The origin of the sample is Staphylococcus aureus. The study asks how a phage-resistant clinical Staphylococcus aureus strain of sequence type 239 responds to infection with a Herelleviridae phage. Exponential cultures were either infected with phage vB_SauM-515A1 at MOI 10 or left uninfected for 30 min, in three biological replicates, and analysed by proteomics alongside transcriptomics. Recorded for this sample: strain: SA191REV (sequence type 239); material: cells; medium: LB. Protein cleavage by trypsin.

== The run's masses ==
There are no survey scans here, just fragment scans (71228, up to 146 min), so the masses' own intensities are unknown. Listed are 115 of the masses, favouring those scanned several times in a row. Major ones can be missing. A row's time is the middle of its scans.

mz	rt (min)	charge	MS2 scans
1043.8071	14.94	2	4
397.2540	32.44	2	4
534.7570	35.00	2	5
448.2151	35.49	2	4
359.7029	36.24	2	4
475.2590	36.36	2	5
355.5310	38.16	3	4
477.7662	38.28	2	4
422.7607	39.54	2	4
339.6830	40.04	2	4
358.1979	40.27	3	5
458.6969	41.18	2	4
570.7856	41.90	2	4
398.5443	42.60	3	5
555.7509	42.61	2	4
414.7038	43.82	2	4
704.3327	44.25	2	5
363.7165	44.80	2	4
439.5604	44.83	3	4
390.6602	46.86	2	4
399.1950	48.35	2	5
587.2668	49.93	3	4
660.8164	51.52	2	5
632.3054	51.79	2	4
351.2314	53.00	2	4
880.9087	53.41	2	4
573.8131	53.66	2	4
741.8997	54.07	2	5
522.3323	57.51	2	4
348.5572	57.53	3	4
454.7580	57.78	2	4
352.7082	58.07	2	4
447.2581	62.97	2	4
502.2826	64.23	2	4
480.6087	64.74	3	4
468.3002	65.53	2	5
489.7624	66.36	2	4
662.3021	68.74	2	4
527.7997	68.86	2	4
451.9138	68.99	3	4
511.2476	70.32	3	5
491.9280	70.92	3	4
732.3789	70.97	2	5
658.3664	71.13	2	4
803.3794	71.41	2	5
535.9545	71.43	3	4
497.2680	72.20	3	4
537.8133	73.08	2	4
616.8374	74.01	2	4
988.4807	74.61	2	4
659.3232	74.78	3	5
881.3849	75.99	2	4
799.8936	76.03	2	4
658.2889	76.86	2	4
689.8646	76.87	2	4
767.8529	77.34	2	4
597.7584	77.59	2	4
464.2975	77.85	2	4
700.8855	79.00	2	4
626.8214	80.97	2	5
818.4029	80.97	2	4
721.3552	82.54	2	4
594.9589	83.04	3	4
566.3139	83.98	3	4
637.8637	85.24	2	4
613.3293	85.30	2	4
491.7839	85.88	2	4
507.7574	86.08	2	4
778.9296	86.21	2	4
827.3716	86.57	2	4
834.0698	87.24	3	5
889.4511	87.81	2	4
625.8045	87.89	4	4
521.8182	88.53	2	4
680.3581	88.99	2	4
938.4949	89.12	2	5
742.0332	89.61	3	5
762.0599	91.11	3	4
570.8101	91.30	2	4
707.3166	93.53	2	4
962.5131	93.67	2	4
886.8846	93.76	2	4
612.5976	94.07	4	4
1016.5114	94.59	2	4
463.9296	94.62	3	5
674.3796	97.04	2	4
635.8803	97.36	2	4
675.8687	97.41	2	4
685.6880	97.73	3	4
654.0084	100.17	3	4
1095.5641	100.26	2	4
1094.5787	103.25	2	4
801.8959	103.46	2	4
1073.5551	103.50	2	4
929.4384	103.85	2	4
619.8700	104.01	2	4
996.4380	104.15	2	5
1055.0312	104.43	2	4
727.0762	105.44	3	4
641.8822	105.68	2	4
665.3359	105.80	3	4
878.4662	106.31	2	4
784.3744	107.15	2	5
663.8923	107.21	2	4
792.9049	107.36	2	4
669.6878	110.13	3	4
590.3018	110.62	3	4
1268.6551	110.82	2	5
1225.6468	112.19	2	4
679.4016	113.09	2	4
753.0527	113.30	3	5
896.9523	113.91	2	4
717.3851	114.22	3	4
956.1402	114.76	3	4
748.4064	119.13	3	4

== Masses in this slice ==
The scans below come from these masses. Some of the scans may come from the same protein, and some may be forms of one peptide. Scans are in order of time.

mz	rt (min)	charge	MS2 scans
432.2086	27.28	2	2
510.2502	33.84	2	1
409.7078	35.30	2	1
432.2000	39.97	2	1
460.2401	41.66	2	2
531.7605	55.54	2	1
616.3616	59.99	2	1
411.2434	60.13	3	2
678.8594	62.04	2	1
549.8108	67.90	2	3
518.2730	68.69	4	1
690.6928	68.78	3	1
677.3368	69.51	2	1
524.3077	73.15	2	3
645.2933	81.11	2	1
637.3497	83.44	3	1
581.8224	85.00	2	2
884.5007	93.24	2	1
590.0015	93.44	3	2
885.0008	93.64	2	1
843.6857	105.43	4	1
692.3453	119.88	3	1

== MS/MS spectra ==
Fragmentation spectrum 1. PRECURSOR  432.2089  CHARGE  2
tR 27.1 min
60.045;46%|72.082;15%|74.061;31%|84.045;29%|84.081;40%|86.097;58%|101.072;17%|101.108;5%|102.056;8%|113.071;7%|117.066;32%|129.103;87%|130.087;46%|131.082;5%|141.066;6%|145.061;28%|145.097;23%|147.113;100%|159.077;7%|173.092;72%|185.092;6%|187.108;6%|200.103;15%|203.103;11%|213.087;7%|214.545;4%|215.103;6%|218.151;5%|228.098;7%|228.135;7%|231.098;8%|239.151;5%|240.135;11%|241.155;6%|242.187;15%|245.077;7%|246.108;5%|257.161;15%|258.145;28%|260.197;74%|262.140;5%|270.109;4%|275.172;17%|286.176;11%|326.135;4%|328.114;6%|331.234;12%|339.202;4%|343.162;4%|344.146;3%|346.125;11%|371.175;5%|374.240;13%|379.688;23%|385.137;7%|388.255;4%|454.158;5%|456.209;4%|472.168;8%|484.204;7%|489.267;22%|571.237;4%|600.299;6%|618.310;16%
Possible peptides:
#1 SGTEDVQK	99%
Labelled peaks:
60.05 → a1
72.08 → Imm-V
74.06 → Imm-T
84.05 → Imm-E-18
84.08 → Imm-K-17
101.07 → Imm-Q
101.11 → Imm-K
102.06 → Imm-E
117.07 → a2
129.10 → y1-18
130.09 → y1-17
145.06 → b2
147.11 → y1
228.10 → b3-18
246.11 → b3
257.16 → y2-18
258.15 → y2-17
275.17 → y2
326.14 → int(EDV-18)
328.11 → int(TED-18)
343.16 → int(DVQ)
344.15 → int(EDV)
346.13 → int(TED)
374.24 → y3
379.69 → y7-18^2
472.17 → b5-18
489.27 → y4
571.24 → b6-18
600.30 → y5-18
618.31 → y5

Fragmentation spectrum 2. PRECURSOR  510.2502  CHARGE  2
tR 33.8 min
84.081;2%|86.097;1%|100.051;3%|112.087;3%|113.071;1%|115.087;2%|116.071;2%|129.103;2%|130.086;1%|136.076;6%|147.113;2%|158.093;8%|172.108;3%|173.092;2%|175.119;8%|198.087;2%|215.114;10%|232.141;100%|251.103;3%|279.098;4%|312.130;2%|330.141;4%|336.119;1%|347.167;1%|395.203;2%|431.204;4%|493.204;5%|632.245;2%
Possible peptides: no confident match

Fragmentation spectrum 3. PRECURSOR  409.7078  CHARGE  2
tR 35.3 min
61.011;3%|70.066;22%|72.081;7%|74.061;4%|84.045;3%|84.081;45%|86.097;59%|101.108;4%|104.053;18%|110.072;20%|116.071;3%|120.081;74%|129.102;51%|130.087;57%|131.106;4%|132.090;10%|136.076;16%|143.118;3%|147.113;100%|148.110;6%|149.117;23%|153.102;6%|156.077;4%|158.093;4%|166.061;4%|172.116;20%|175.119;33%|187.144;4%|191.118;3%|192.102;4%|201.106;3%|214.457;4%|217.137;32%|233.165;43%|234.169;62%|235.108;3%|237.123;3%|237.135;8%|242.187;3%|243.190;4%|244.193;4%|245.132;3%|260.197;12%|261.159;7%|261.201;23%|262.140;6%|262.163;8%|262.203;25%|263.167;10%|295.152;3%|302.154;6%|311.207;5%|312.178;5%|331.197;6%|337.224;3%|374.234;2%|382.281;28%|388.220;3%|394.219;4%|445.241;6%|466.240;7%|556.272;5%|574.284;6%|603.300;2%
Possible peptides:
#1 MIEGGPSK	98%
Labelled peaks:
70.07 → Imm-P
84.05 → Imm-E-18
84.08 → Imm-K-17
86.10 → Imm-L/I
101.11 → Imm-K
104.05 → Imm-M
129.10 → y1-18
130.09 → y1-17
147.11 → y1
217.14 → a2
245.13 → b2
331.20 → y3
388.22 → y4
445.24 → y5
556.27 → y6-18
574.28 → y6

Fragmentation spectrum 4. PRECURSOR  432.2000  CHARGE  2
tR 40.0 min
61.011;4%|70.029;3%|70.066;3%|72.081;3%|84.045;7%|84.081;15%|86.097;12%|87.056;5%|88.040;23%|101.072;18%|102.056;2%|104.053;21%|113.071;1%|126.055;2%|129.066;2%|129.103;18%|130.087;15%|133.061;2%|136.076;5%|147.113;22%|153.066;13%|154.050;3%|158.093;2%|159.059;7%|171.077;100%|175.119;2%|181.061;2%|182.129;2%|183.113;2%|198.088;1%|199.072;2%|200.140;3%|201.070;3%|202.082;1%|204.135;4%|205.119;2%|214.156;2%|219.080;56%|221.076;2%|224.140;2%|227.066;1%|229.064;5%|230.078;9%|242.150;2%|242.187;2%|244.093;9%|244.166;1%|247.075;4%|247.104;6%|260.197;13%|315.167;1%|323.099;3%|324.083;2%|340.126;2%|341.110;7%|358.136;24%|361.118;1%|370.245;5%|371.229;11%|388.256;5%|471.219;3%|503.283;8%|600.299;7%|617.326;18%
Possible peptides:
#1 DMNDQLK	99%
Labelled peaks:
84.05 → Imm-Q-17
84.08 → Imm-K-17
86.10 → Imm-L/I
87.06 → Imm-N
88.04 → a1
101.07 → Imm-Q
104.05 → Imm-M
129.10 → y1-18
130.09 → y1-17
147.11 → y1
202.08 → int(ND-28)
214.16 → int(QL-28)
219.08 → a2
229.06 → b2-18
230.08 → int(ND)
242.15 → int(QL)
242.19 → y2-18
244.09 → int(DQ)
247.08 → b2
260.20 → y2
358.14 → int(NDQ)
361.12 → b3
370.25 → y3-18
371.23 → y3-17
388.26 → y3
471.22 → int(NDQL)
503.28 → y4
600.30 → y5-17
617.33 → y5

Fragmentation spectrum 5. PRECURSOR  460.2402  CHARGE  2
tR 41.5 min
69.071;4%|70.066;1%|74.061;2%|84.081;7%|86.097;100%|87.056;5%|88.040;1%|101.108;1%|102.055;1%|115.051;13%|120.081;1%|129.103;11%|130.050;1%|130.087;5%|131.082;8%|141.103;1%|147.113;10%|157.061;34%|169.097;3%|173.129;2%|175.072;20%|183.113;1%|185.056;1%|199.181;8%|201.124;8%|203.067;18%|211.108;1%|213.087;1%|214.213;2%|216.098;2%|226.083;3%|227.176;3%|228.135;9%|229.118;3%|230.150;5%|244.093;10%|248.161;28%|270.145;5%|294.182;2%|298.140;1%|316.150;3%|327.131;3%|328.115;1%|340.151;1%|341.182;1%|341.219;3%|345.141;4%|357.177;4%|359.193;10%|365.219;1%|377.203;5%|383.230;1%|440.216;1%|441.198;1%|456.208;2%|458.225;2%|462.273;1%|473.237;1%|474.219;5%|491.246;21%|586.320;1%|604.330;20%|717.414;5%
Possible peptides:
#1 SDIINETK	99%
Labelled peaks:
74.06 → Imm-T
84.08 → Imm-K-17
86.10 → Imm-L/I
87.06 → Imm-N
88.04 → Imm-D
101.11 → Imm-K
102.06 → Imm-E
129.10 → y1-18
130.09 → y1-17
147.11 → y1
175.07 → a2
185.06 → b2-18
199.18 → int(II-28)
201.12 → int(DI-28)
203.07 → b2
216.10 → int(NE-28)
226.08 → int(NE-18)
227.18 → int(II)
228.14 → int(IN)
229.12 → int(DI)
230.15 → y2-18
244.09 → int(NE)
248.16 → y2
298.14 → b3-18
316.15 → b3
327.13 → int(NET-18)
341.22 → int(IIN)
345.14 → int(NET)
357.18 → int(INE)
359.19 → y3-18
377.20 → y3
458.23 → int(INET)
473.24 → y4-18
474.22 → y4-17
491.25 → y4
586.32 → y5-18
604.33 → y5
717.41 → y6

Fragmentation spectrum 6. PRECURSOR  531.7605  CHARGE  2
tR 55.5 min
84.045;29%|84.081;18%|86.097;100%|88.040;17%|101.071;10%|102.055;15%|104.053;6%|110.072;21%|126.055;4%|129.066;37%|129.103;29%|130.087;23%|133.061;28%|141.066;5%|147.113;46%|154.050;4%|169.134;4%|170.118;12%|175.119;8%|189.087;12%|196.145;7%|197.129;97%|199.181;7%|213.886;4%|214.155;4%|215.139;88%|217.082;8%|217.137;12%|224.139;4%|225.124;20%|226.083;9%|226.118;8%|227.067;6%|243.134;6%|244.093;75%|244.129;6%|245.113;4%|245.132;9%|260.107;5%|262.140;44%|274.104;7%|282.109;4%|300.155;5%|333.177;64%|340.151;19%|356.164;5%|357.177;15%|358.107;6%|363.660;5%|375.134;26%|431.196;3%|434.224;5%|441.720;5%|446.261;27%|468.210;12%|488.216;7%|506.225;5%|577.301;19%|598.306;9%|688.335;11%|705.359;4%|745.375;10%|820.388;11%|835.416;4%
Possible peptides:
#1 EIDQMIADK	99%
Labelled peaks:
84.05 → Imm-E-18
84.08 → Imm-K-17
86.10 → Imm-L/I
88.04 → Imm-D
101.07 → Imm-Q
102.06 → a1
104.05 → Imm-M
129.10 → y1-18
130.09 → y1-17
147.11 → y1
215.14 → a2
217.14 → int(MI-28)
225.12 → b2-18
243.13 → b2
244.09 → int(DQ)
244.13 → y2-18
245.11 → y2-17
245.13 → int(MI)
260.11 → int(QM)
262.14 → y2
300.16 → int(IAD)
333.18 → y3
340.15 → b3-18
357.18 → int(IDQ)
375.13 → int(DQM)
431.20 → int(MIAD)
446.26 → y4
468.21 → b4-18
488.22 → int(IDQM)
577.30 → y5
688.34 → y6-17
705.36 → y6
820.39 → y7

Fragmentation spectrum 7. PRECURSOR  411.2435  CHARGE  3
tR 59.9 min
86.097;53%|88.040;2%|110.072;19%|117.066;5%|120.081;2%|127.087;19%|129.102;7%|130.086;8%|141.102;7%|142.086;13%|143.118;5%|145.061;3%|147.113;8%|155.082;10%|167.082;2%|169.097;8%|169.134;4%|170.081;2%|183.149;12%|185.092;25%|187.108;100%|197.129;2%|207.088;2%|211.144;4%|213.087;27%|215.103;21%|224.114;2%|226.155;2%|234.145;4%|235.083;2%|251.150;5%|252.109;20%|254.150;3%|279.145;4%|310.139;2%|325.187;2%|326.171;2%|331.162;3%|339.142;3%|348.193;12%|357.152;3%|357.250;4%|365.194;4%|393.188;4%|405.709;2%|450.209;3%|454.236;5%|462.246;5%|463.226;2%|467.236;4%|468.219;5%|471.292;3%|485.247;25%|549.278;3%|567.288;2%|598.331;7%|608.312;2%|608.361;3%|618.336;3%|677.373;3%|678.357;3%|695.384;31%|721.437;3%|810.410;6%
Possible peptides:
#1 SGIGPVIHNPIK	99%
Labelled peaks:
86.10 → Imm-L/I
110.07 → Imm-H
117.07 → a2
129.10 → y1-18
130.09 → y1-17
145.06 → b2
147.11 → y1
357.25 → y3
471.29 → y4
721.44 → y6
Likely interfering peptide: DVLPDPIHNSK [z=3] - b2 215.10, y2 234.15, y4 485.25, y5 598.33, y6 695.38, y7 810.41

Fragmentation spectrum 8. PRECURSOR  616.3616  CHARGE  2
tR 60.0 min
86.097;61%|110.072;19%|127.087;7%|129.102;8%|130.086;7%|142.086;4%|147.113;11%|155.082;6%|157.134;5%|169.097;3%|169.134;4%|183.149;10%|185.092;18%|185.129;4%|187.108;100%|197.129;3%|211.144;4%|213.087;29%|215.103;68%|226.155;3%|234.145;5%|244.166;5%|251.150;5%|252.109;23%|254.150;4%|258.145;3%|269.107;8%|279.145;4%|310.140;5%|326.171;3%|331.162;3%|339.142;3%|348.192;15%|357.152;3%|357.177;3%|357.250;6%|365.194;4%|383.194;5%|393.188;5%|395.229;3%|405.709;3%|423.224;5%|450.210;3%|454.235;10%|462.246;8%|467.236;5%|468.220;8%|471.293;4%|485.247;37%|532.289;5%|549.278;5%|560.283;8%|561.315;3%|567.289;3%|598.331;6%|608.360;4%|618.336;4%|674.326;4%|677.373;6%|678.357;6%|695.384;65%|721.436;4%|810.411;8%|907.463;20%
The same neutral mass as scan 7, at another charge and at about the same time. The peaks in common include scan 7's y1, y3, y4 and y6.
Possible peptides:
#1 SGIGPVIHNPIK	99%
Labelled peaks:
86.10 → Imm-L/I
110.07 → Imm-H
129.10 → y1-18
130.09 → y1-17
147.11 → y1
258.15 → b3
357.25 → y3
471.29 → y4
721.44 → y6

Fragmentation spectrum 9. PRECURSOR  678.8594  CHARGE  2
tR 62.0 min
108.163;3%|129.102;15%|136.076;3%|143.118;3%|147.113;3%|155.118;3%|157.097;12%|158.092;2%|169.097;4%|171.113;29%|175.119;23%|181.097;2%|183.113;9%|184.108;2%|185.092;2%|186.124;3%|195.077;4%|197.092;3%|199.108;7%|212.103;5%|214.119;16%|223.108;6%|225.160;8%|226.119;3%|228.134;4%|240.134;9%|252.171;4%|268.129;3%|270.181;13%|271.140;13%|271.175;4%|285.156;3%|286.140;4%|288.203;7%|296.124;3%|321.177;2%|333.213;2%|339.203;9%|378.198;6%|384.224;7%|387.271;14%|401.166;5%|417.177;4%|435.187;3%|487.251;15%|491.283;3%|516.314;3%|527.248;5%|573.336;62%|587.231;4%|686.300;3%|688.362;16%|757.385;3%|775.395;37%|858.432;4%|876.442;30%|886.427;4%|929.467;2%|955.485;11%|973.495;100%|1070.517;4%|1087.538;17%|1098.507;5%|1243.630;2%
Possible peptides:
#1 LGVNPTSDGEVIR	99%
Labelled peaks:
129.10 → int(GV-28)
143.12 → a2
157.10 → int(GV)
158.09 → y1-17
171.11 → b2
175.12 → y1
181.10 → int(PT-18)
184.11 → int(NP-28)
186.12 → int(VN-28)
199.11 → int(PT)
212.10 → int(NP)
214.12 → int(VN)
252.17 → b3-18
268.13 → int(PTS-18)
270.18 → b3
271.14 → int(GVN)
271.18 → y2-17
286.14 → int(PTS)
288.20 → y2
384.22 → b4
387.27 → y3
401.17 → int(PTSD)
487.25 → y9^2
516.31 → y4
573.34 → y5
587.23 → int(PTSDGE)
688.36 → y6
757.39 → y7-18
775.40 → y7
858.43 → y8-18
876.44 → y8
955.49 → y9-18
973.50 → y9
1070.52 → y10-17
1087.54 → y10
1243.63 → y12

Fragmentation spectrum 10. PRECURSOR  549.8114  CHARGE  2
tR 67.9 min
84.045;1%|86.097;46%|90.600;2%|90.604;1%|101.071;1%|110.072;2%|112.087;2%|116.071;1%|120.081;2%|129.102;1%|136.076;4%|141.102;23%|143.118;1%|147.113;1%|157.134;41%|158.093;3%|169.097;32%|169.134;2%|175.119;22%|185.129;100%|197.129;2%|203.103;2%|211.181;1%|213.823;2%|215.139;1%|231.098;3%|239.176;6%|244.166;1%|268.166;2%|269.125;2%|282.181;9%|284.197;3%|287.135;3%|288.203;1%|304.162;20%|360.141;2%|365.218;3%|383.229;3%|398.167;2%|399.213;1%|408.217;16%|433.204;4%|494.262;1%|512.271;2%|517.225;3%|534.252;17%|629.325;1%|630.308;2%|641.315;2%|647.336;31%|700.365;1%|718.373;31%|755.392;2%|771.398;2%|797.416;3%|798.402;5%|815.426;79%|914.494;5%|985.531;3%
Possible peptides:
#1 IAVPALTEER	99%
Labelled peaks:
84.05 → Imm-E-18
86.10 → Imm-L/I
112.09 → Imm-R-17
141.10 → int(PA-28)
157.13 → a2
158.09 → y1-17
169.10 → int(PA)
169.13 → int(VP-28)
175.12 → y1
185.13 → b2
197.13 → int(VP)
203.10 → int(TE-28)
215.14 → int(LT)
231.10 → int(TE)
268.17 → int(AVP)
282.18 → int(PAL)
284.20 → b3
287.14 → y2-17
304.16 → y2
360.14 → int(TEE)
383.23 → int(PALT)
399.21 → y7-18^2
408.22 → y7^2
433.20 → y3
512.27 → int(PALTE)
517.23 → y4-17
534.25 → y4
629.33 → y5-18
630.31 → y5-17
641.32 → int(PALTEE)
647.34 → y5
700.37 → y6-18
718.37 → y6
797.42 → y7-18
798.40 → y7-17
815.43 → y7
914.49 → y8
985.53 → y9

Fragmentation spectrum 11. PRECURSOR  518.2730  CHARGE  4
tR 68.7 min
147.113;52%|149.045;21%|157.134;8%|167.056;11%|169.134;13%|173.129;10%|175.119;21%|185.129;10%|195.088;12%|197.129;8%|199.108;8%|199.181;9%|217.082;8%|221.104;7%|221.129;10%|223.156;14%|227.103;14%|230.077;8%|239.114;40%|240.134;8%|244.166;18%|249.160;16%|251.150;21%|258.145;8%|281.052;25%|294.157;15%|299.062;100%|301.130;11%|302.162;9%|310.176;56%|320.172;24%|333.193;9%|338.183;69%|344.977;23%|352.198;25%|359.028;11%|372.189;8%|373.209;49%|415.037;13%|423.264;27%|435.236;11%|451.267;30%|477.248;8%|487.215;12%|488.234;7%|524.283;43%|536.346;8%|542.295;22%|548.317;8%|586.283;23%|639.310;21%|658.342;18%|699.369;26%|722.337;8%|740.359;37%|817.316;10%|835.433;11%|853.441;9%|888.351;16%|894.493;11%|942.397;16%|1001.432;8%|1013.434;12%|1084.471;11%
Possible peptides:
#1 VTHLPVDNYHTDAAILYK	99%
Labelled peaks:
147.11 → y1
173.13 → a2
310.18 → y2
320.17 → b3-18
338.18 → b3
352.20 → int(THL)
423.26 → y3
451.27 → b4
536.35 → y4
548.32 → b5
894.49 → y8

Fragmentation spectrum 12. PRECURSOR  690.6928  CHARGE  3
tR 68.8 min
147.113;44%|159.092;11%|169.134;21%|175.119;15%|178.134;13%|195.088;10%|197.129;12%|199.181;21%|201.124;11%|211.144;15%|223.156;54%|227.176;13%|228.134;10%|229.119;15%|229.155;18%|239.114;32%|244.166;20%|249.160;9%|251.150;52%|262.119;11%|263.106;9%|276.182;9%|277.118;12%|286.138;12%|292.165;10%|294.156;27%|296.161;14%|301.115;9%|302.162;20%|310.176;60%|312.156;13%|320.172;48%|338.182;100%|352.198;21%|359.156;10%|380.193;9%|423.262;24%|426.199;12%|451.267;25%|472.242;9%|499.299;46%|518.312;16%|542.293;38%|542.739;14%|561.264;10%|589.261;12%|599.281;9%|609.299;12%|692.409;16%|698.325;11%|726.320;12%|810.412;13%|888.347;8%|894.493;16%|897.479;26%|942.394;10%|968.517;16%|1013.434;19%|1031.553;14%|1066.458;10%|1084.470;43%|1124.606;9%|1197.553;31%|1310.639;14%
The same neutral mass as scan 11, at another charge and at about the same time. Shared peaks include that scan's b3, b4, y1, y2, y3 and y8.
Possible peptides:
#1 VTHLPVDNYHTDAAILYK	90%
Labelled peaks:
147.11 → y1
201.12 → b2
292.17 → y2-18
310.18 → y2
312.16 → int(PVD)
320.17 → b3-18
338.18 → b3
352.20 → int(THL)
359.16 → int(TDAA)
423.26 → y3
426.20 → int(PVDN)
451.27 → b4
589.26 → int(PVDNY)
726.32 → int(PVDNYH)
810.41 → y14^2
894.49 → y8
1031.55 → y9

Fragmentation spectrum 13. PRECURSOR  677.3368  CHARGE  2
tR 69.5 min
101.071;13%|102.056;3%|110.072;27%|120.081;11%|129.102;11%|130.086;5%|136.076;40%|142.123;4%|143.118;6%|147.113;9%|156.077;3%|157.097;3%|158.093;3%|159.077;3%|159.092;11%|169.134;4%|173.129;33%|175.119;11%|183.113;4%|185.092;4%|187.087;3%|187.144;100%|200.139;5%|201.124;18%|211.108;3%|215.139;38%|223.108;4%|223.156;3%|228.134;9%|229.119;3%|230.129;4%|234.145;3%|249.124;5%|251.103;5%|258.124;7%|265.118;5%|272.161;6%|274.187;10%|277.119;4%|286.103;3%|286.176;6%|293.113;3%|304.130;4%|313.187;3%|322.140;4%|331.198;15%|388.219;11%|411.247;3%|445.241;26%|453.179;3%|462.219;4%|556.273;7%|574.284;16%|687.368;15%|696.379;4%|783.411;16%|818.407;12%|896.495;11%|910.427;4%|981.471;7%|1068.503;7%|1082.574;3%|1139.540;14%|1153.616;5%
Compared with scan 3, the neutral mass is about 535.26 Da heavier. Recurring here: that scan's y1, y3, y4, y5 and y6.
Possible peptides:
#1 TLASYMIEGGPSK	99%
Labelled peaks:
102.06 → Imm-E
129.10 → y1-18
130.09 → y1-17
136.08 → Imm-Y
147.11 → y1
157.10 → int(PS-28)
159.08 → int(AS)
185.09 → int(PS)
187.14 → a2
215.14 → b2
223.11 → int(SY-28)
234.15 → y2
251.10 → int(SY)
272.16 → int(LAS)
286.18 → b3
304.13 → int(ASY-18)
313.19 → y3-18
322.14 → int(ASY)
331.20 → y3
388.22 → y4
445.24 → y5
453.18 → int(ASYM)
556.27 → y6-18
574.28 → y6
687.37 → y7
818.41 → y8
981.47 → y9
1068.50 → y10
1139.54 → y11

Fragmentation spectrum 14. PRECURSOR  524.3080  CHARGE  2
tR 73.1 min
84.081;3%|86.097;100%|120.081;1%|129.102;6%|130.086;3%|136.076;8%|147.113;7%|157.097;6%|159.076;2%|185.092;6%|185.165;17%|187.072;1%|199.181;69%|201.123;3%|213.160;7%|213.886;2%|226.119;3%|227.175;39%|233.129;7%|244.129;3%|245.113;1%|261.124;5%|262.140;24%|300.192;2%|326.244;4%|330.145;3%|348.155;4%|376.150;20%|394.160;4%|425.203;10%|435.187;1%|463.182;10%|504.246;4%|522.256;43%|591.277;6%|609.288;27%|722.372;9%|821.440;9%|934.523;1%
Possible peptides:
#1 LLVISPYDK	99%
Labelled peaks:
84.08 → Imm-K-17
86.10 → Imm-L/I
129.10 → y1-18
130.09 → y1-17
136.08 → Imm-Y
147.11 → y1
157.10 → int(SP-28)
185.09 → int(SP)
185.17 → int(LV-28)
199.18 → a2
201.12 → int(IS)
213.16 → int(LV)
227.18 → b2
233.13 → int(PY-28)
244.13 → y2-18
245.11 → y2-17
261.12 → int(PY)
262.14 → y2
300.19 → int(VIS)
326.24 → b3
330.15 → int(SPY-18)
348.16 → int(SPY)
376.15 → int(PYD)
425.20 → y3
463.18 → int(SPYD)
504.25 → y4-18
522.26 → y4
591.28 → y5-18
609.29 → y5
722.37 → y6
821.44 → y7
934.52 → y8

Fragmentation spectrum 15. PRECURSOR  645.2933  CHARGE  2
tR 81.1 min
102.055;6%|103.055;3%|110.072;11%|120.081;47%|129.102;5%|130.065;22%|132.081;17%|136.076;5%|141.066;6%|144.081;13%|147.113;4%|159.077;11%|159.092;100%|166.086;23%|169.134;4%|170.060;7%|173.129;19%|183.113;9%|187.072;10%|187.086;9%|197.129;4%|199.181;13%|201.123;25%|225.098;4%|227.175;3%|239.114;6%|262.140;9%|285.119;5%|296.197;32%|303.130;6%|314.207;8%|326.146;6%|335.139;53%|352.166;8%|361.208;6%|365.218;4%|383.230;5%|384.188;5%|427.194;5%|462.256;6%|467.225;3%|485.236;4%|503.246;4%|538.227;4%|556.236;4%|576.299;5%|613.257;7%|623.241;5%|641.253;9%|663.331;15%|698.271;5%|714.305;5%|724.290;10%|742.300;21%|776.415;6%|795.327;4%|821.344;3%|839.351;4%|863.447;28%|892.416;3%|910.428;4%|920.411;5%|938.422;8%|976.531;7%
Possible peptides:
#1 GEETSHTPVWF	99%
Labelled peaks:
102.06 → Imm-E
110.07 → Imm-H
120.08 → Imm-F
159.08 → a2
159.09 → Imm-W
166.09 → y1
187.07 → b2
326.15 → int(TSH)
352.17 → y2
427.19 → int(TSHT)
613.26 → a6
623.24 → b6-18
641.25 → b6
714.31 → a7
724.29 → b7-18
742.30 → b7
821.34 → b8-18
839.35 → b8
910.43 → a9
920.41 → b9-18
938.42 → b9

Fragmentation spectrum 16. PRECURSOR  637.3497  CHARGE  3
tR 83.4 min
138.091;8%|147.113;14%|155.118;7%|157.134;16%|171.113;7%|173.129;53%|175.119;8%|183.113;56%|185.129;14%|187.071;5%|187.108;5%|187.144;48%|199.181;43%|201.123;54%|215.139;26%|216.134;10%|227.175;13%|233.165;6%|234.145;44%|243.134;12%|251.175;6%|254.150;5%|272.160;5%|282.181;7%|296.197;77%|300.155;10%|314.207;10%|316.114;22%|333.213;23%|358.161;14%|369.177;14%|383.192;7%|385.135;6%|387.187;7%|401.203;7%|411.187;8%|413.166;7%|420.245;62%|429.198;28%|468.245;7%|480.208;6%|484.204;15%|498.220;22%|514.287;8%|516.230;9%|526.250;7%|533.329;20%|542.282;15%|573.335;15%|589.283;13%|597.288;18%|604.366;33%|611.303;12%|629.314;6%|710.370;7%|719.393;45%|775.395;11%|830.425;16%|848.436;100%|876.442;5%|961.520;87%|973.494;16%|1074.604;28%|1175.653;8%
Compared with scan 9, this peptide measures about 553.32 Da heavier. The peaks in common include that scan's y1, y5, y7, y8 and y9.
Possible peptides:
#1 AIIAANLGVNPTSDGEVIR	90%
Labelled peaks:
157.13 → a2
175.12 → y1
185.13 → b2
573.34 → y5
775.40 → y7
876.44 → y8
973.49 → y9

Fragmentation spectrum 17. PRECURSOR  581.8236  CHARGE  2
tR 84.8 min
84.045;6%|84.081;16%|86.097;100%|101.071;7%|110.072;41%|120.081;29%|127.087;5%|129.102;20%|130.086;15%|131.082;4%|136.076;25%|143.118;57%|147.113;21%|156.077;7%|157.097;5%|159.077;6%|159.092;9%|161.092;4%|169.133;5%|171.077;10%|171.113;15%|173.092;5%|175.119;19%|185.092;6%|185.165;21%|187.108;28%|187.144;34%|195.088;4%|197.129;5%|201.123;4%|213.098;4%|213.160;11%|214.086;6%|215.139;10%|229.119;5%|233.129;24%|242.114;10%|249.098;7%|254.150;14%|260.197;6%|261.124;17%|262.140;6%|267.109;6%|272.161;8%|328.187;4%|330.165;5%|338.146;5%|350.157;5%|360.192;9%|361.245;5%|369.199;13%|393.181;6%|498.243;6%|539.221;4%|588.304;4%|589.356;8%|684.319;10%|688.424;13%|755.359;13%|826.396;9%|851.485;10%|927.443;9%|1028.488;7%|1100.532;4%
Possible peptides:
#1 DVPYVLDTIK	99%
Labelled peaks:
84.08 → Imm-K-17
86.10 → Imm-L/I
129.10 → y1-18
130.09 → y1-17
136.08 → Imm-Y
147.11 → y1
187.11 → a2
260.20 → y2
328.19 → int(VLD)
330.17 → int(LDT)
360.19 → int(VPY)
361.25 → y3
588.30 → int(PYVLD)
589.36 → y5
688.42 → y6
851.49 → y7
Likely interfering peptide: GITITSAATTAAWEGHR [z=3] - b2 171.11, y1 175.12, b3 272.16, y3 369.20, y4 498.24, y5 684.32, y6 755.36, y7 826.40, y8 927.44, y9 1028.49

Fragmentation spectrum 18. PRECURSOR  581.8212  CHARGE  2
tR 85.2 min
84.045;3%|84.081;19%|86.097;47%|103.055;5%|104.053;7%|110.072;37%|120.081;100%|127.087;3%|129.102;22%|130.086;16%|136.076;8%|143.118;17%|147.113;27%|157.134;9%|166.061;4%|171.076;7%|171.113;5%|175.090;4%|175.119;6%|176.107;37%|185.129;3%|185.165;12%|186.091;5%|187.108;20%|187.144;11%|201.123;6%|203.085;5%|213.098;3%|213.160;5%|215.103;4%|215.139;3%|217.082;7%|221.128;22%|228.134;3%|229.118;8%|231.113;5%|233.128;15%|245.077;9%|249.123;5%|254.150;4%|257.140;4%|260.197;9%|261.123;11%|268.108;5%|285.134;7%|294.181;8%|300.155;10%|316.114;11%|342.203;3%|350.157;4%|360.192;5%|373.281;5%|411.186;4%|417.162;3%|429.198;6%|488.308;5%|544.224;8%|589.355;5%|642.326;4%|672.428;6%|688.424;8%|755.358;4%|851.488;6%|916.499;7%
Same precursor as scan 17 and at about the same time. The peaks in common include scan 17's y1, y2, y5, y6 and y7.
Possible peptides:
#1 DVPYVLDTIK	99%
Labelled peaks:
84.08 → Imm-K-17
86.10 → Imm-L/I
129.10 → y1-18
130.09 → y1-17
136.08 → Imm-Y
147.11 → y1
187.11 → a2
215.10 → b2
260.20 → y2
360.19 → int(VPY)
589.36 → y5
688.42 → y6
851.49 → y7
Likely interfering peptide: FTDEALDILK [z=2] - b2 249.12, y3 373.28, y4 488.31, y6 672.43, y8 916.50

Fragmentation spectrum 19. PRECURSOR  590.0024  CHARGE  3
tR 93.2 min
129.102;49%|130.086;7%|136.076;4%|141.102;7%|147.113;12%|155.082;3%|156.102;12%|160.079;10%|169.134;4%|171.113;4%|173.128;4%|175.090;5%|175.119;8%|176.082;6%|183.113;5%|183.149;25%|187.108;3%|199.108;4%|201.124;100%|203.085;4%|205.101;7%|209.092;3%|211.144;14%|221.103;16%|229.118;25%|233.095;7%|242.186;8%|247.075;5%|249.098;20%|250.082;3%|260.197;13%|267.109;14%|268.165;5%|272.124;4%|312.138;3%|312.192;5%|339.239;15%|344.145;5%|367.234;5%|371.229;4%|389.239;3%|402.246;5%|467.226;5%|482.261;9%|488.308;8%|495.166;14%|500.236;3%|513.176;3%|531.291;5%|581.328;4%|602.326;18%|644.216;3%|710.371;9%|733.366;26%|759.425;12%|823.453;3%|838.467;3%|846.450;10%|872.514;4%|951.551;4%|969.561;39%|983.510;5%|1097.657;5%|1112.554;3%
Possible peptides:
#1 DIMTPLKPIGVDVEIK	99%
Labelled peaks:
129.10 → y1-18
130.09 → y1-17
147.11 → y1
201.12 → a2
229.12 → b2
242.19 → y2-18
260.20 → y2
268.17 → int(PIG)
272.12 → int(GVD)
312.19 → int(TPL)
339.24 → int(PLK)
344.15 → int(DVE)
367.23 → int(PIGV)
371.23 → y3-18
389.24 → y3
482.26 → int(PIGVD)
488.31 → y4
581.33 → int(PIGVDV)
759.43 → y7
872.51 → y8
951.55 → y9-18
969.56 → y9
1097.66 → y10
Likely interfering peptide: EHMDMPGLHSLEHLMAENIR [z=4] - y1 175.12, b2 267.11, y3 402.25, b4 513.18, y4 531.29, y5 602.33, b5 644.22, y6 733.37, y7 846.45, y8 983.51, y9 1112.55

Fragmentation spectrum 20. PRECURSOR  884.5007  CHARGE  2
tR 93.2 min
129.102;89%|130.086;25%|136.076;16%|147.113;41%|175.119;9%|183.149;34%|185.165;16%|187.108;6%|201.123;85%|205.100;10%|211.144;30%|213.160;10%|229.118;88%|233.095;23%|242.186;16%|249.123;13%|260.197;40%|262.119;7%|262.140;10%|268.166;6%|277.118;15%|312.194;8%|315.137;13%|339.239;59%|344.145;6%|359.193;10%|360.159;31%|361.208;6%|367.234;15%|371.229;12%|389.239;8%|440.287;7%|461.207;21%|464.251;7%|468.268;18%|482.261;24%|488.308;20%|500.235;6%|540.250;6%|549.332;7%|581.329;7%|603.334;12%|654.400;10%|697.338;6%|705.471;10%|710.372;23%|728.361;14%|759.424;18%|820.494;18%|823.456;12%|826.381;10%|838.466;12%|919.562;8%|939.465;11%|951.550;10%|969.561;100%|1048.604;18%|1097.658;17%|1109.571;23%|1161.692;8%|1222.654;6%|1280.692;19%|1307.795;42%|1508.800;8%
The same neutral mass as scan 19, in a different charge state and at about the same time. The peaks in common include that scan's b2, y1, y2, y3, y4, y7, y9 and y10.
Possible peptides:
#1 DIMTPLKPIGVDVEIK	99%
Labelled peaks:
129.10 → y1-18
130.09 → y1-17
147.11 → y1
183.15 → int(PL-28)
201.12 → a2
205.10 → int(MT-28)
211.14 → int(PL)
229.12 → b2
233.10 → int(MT)
242.19 → y2-18
260.20 → y2
268.17 → int(PIG)
312.19 → int(TPL)
339.24 → int(PLK)
344.15 → int(DVE)
360.16 → b3
367.23 → int(PIGV)
371.23 → y3-18
389.24 → y3
440.29 → int(TPLK)
461.21 → b4
482.26 → int(PIGVD)
488.31 → y4
540.25 → b5-18
549.33 → y10^2
581.33 → int(PIGVDV)
603.33 → y5
654.40 → y12^2
759.42 → y7
951.55 → y9-18
969.56 → y9
1097.66 → y10
1280.69 → b12
1307.80 → y12
1508.80 → b14

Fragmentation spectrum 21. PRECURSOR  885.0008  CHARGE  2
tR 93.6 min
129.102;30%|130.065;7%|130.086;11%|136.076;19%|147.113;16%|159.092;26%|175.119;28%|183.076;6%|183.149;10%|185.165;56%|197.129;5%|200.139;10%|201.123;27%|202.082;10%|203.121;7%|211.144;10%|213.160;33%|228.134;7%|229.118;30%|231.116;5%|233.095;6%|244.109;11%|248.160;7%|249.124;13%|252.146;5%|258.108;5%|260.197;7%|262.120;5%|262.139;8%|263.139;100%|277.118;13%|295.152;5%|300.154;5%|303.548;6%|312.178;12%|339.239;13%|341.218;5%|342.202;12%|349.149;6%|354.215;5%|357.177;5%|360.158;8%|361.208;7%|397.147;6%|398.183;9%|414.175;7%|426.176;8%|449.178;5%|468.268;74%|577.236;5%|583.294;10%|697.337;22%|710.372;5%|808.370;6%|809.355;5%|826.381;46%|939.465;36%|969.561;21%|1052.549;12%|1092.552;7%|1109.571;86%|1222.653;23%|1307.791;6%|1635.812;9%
Possible peptides:
#1 DIMTPLKPIGVDVEIK picked at isotope +1	80%
Labelled peaks:
129.10 → y1-18
130.09 → y1-17
147.11 → y1
201.12 → a2
229.12 → b2
260.20 → y2
360.16 → b3
969.56 → y9
1307.79 → y12

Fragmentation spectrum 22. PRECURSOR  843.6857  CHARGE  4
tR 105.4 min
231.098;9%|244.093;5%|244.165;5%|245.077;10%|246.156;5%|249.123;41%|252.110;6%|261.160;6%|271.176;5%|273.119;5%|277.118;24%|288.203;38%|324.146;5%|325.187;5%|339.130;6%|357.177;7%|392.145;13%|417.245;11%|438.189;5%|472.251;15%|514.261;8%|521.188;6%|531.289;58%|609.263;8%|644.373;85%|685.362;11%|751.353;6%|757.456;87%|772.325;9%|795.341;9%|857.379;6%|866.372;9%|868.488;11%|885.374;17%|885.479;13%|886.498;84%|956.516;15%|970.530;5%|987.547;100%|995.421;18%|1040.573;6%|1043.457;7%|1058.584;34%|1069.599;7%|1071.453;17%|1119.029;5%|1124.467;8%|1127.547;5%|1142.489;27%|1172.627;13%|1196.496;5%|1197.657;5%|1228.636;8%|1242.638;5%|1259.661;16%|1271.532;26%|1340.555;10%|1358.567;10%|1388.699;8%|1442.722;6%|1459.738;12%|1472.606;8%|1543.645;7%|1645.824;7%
Possible peptides:
#1 ANSNLLNGVTVDYYGAPTPVQQLASINVPEAR	90%
Labelled peaks:
246.16 → y2
273.12 → b3
472.25 → y4
685.36 → y6
885.48 → y8
956.52 → y9
1069.60 → y10
1197.66 → y11
Likely interfering peptide: FEDELNHWAESNATELLNEIR [z=3] - b2 277.12, y2 288.20, b3 392.15, y3 417.25, b4 521.19, y4 531.29, y5 644.37, y6 757.46, b7 885.37, y7 886.50, y8 987.55, y9 1058.58, b8 1071.45, b9 1142.49, y10 1172.63, y11 1259.66, b10 1271.53, b11 1358.57, y12 1388.70, y13 1459.74, b12 1472.61, b13 1543.65, y14 1645.82

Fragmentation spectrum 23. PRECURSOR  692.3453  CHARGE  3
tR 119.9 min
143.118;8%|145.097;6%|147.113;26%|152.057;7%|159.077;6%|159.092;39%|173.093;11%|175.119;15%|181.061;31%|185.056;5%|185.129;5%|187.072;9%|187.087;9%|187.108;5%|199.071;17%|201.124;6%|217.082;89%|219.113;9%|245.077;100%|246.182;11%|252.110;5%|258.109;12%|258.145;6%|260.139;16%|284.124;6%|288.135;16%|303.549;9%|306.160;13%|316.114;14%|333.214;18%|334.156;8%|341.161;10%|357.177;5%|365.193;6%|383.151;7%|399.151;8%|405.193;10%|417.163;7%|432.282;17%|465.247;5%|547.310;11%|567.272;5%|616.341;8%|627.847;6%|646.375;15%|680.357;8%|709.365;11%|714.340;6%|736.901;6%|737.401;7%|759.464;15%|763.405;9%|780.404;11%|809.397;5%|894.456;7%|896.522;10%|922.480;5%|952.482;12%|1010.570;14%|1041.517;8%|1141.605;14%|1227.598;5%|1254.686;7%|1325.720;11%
Possible peptides:
#1 DEATWFALMNHLVDVSVK	99%
Labelled peaks:
145.10 → int(AT-28)
147.11 → y1
159.09 → Imm-W
173.09 → int(AT)
185.13 → int(AL)
187.11 → int(VS)
217.08 → a2
219.11 → int(FA)
245.08 → b2
246.18 → y2
252.11 → int(NH)
260.14 → int(TW-28)
288.14 → int(TW)
306.16 → int(WF-28)
316.11 → b3
333.21 → y3
334.16 → int(WF)
365.19 → int(NHL)
383.15 → int(MNH)
399.15 → b4-18
405.19 → int(WFA)
417.16 → b4
432.28 → y4
465.25 → int(HLVD)
547.31 → y5
627.85 → y11^2
646.38 → y6
736.90 → y13^2
737.40 → y13^2 M+1
759.46 → y7
896.52 → y8
1010.57 → y9
1141.61 → y10
1254.69 → y11
1325.72 → y12

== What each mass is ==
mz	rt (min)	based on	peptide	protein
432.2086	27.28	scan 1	SGTEDVQK	frr
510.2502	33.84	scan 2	unassigned	-
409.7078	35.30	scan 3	MIEGGPSK	hemE
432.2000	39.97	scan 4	DMNDQLK	frr
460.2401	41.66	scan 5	SDIINETK	frr
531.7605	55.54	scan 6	EIDQMIADK	frr
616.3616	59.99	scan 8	SGIGPVIHNPIK	hemE
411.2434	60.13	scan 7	SGIGPVIHNPIK	hemE
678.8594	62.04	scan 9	LGVNPTSDGEVIR	frr
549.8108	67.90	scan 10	IAVPALTEER	frr
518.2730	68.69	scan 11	VTHLPVDNYHTDAAILYK	hemE
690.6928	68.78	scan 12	VTHLPVDNYHTDAAILYK	hemE
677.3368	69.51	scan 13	TLASYMIEGGPSK	hemE
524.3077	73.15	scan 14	LLVISPYDK	frr
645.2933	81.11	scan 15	GEETSHTPVWF	hemE
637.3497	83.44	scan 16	AIIAANLGVNPTSDGEVIR	frr
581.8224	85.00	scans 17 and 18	DVPYVLDTIK	hemE
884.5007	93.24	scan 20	DIMTPLKPIGVDVEIK	hemE
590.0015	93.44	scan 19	DIMTPLKPIGVDVEIK	hemE
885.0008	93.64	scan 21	DIMTPLKPIGVDVEIK picked at isotope +1 (uncertain)	hemE, if the peptide is right
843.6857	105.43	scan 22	ANSNLLNGVTVDYYGAPTPVQQLASINVPEAR	frr
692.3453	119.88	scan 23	DEATWFALMNHLVDVSVK	hemE

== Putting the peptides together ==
- Scans 1, 4, 5, 6, 9, 10, 14, 16 and 22: 9 peptides of Ribosome-recycling factor (frr, P68786). These scans cover residues 2-9, 31-71, 80-108, 133-139, 154-161 and 169-177 of its 184 residues.
- Scans 3, 7, 8, 11, 12, 13, 15, 17, 18, 19, 20 and 23: 8 peptides of Uroporphyrinogen decarboxylase (hemE, P67419). These scans cover residues 15-25, 58-103, 119-128, 148-160 and 172-189 of its 345 residues. Scan 21 may belong here too.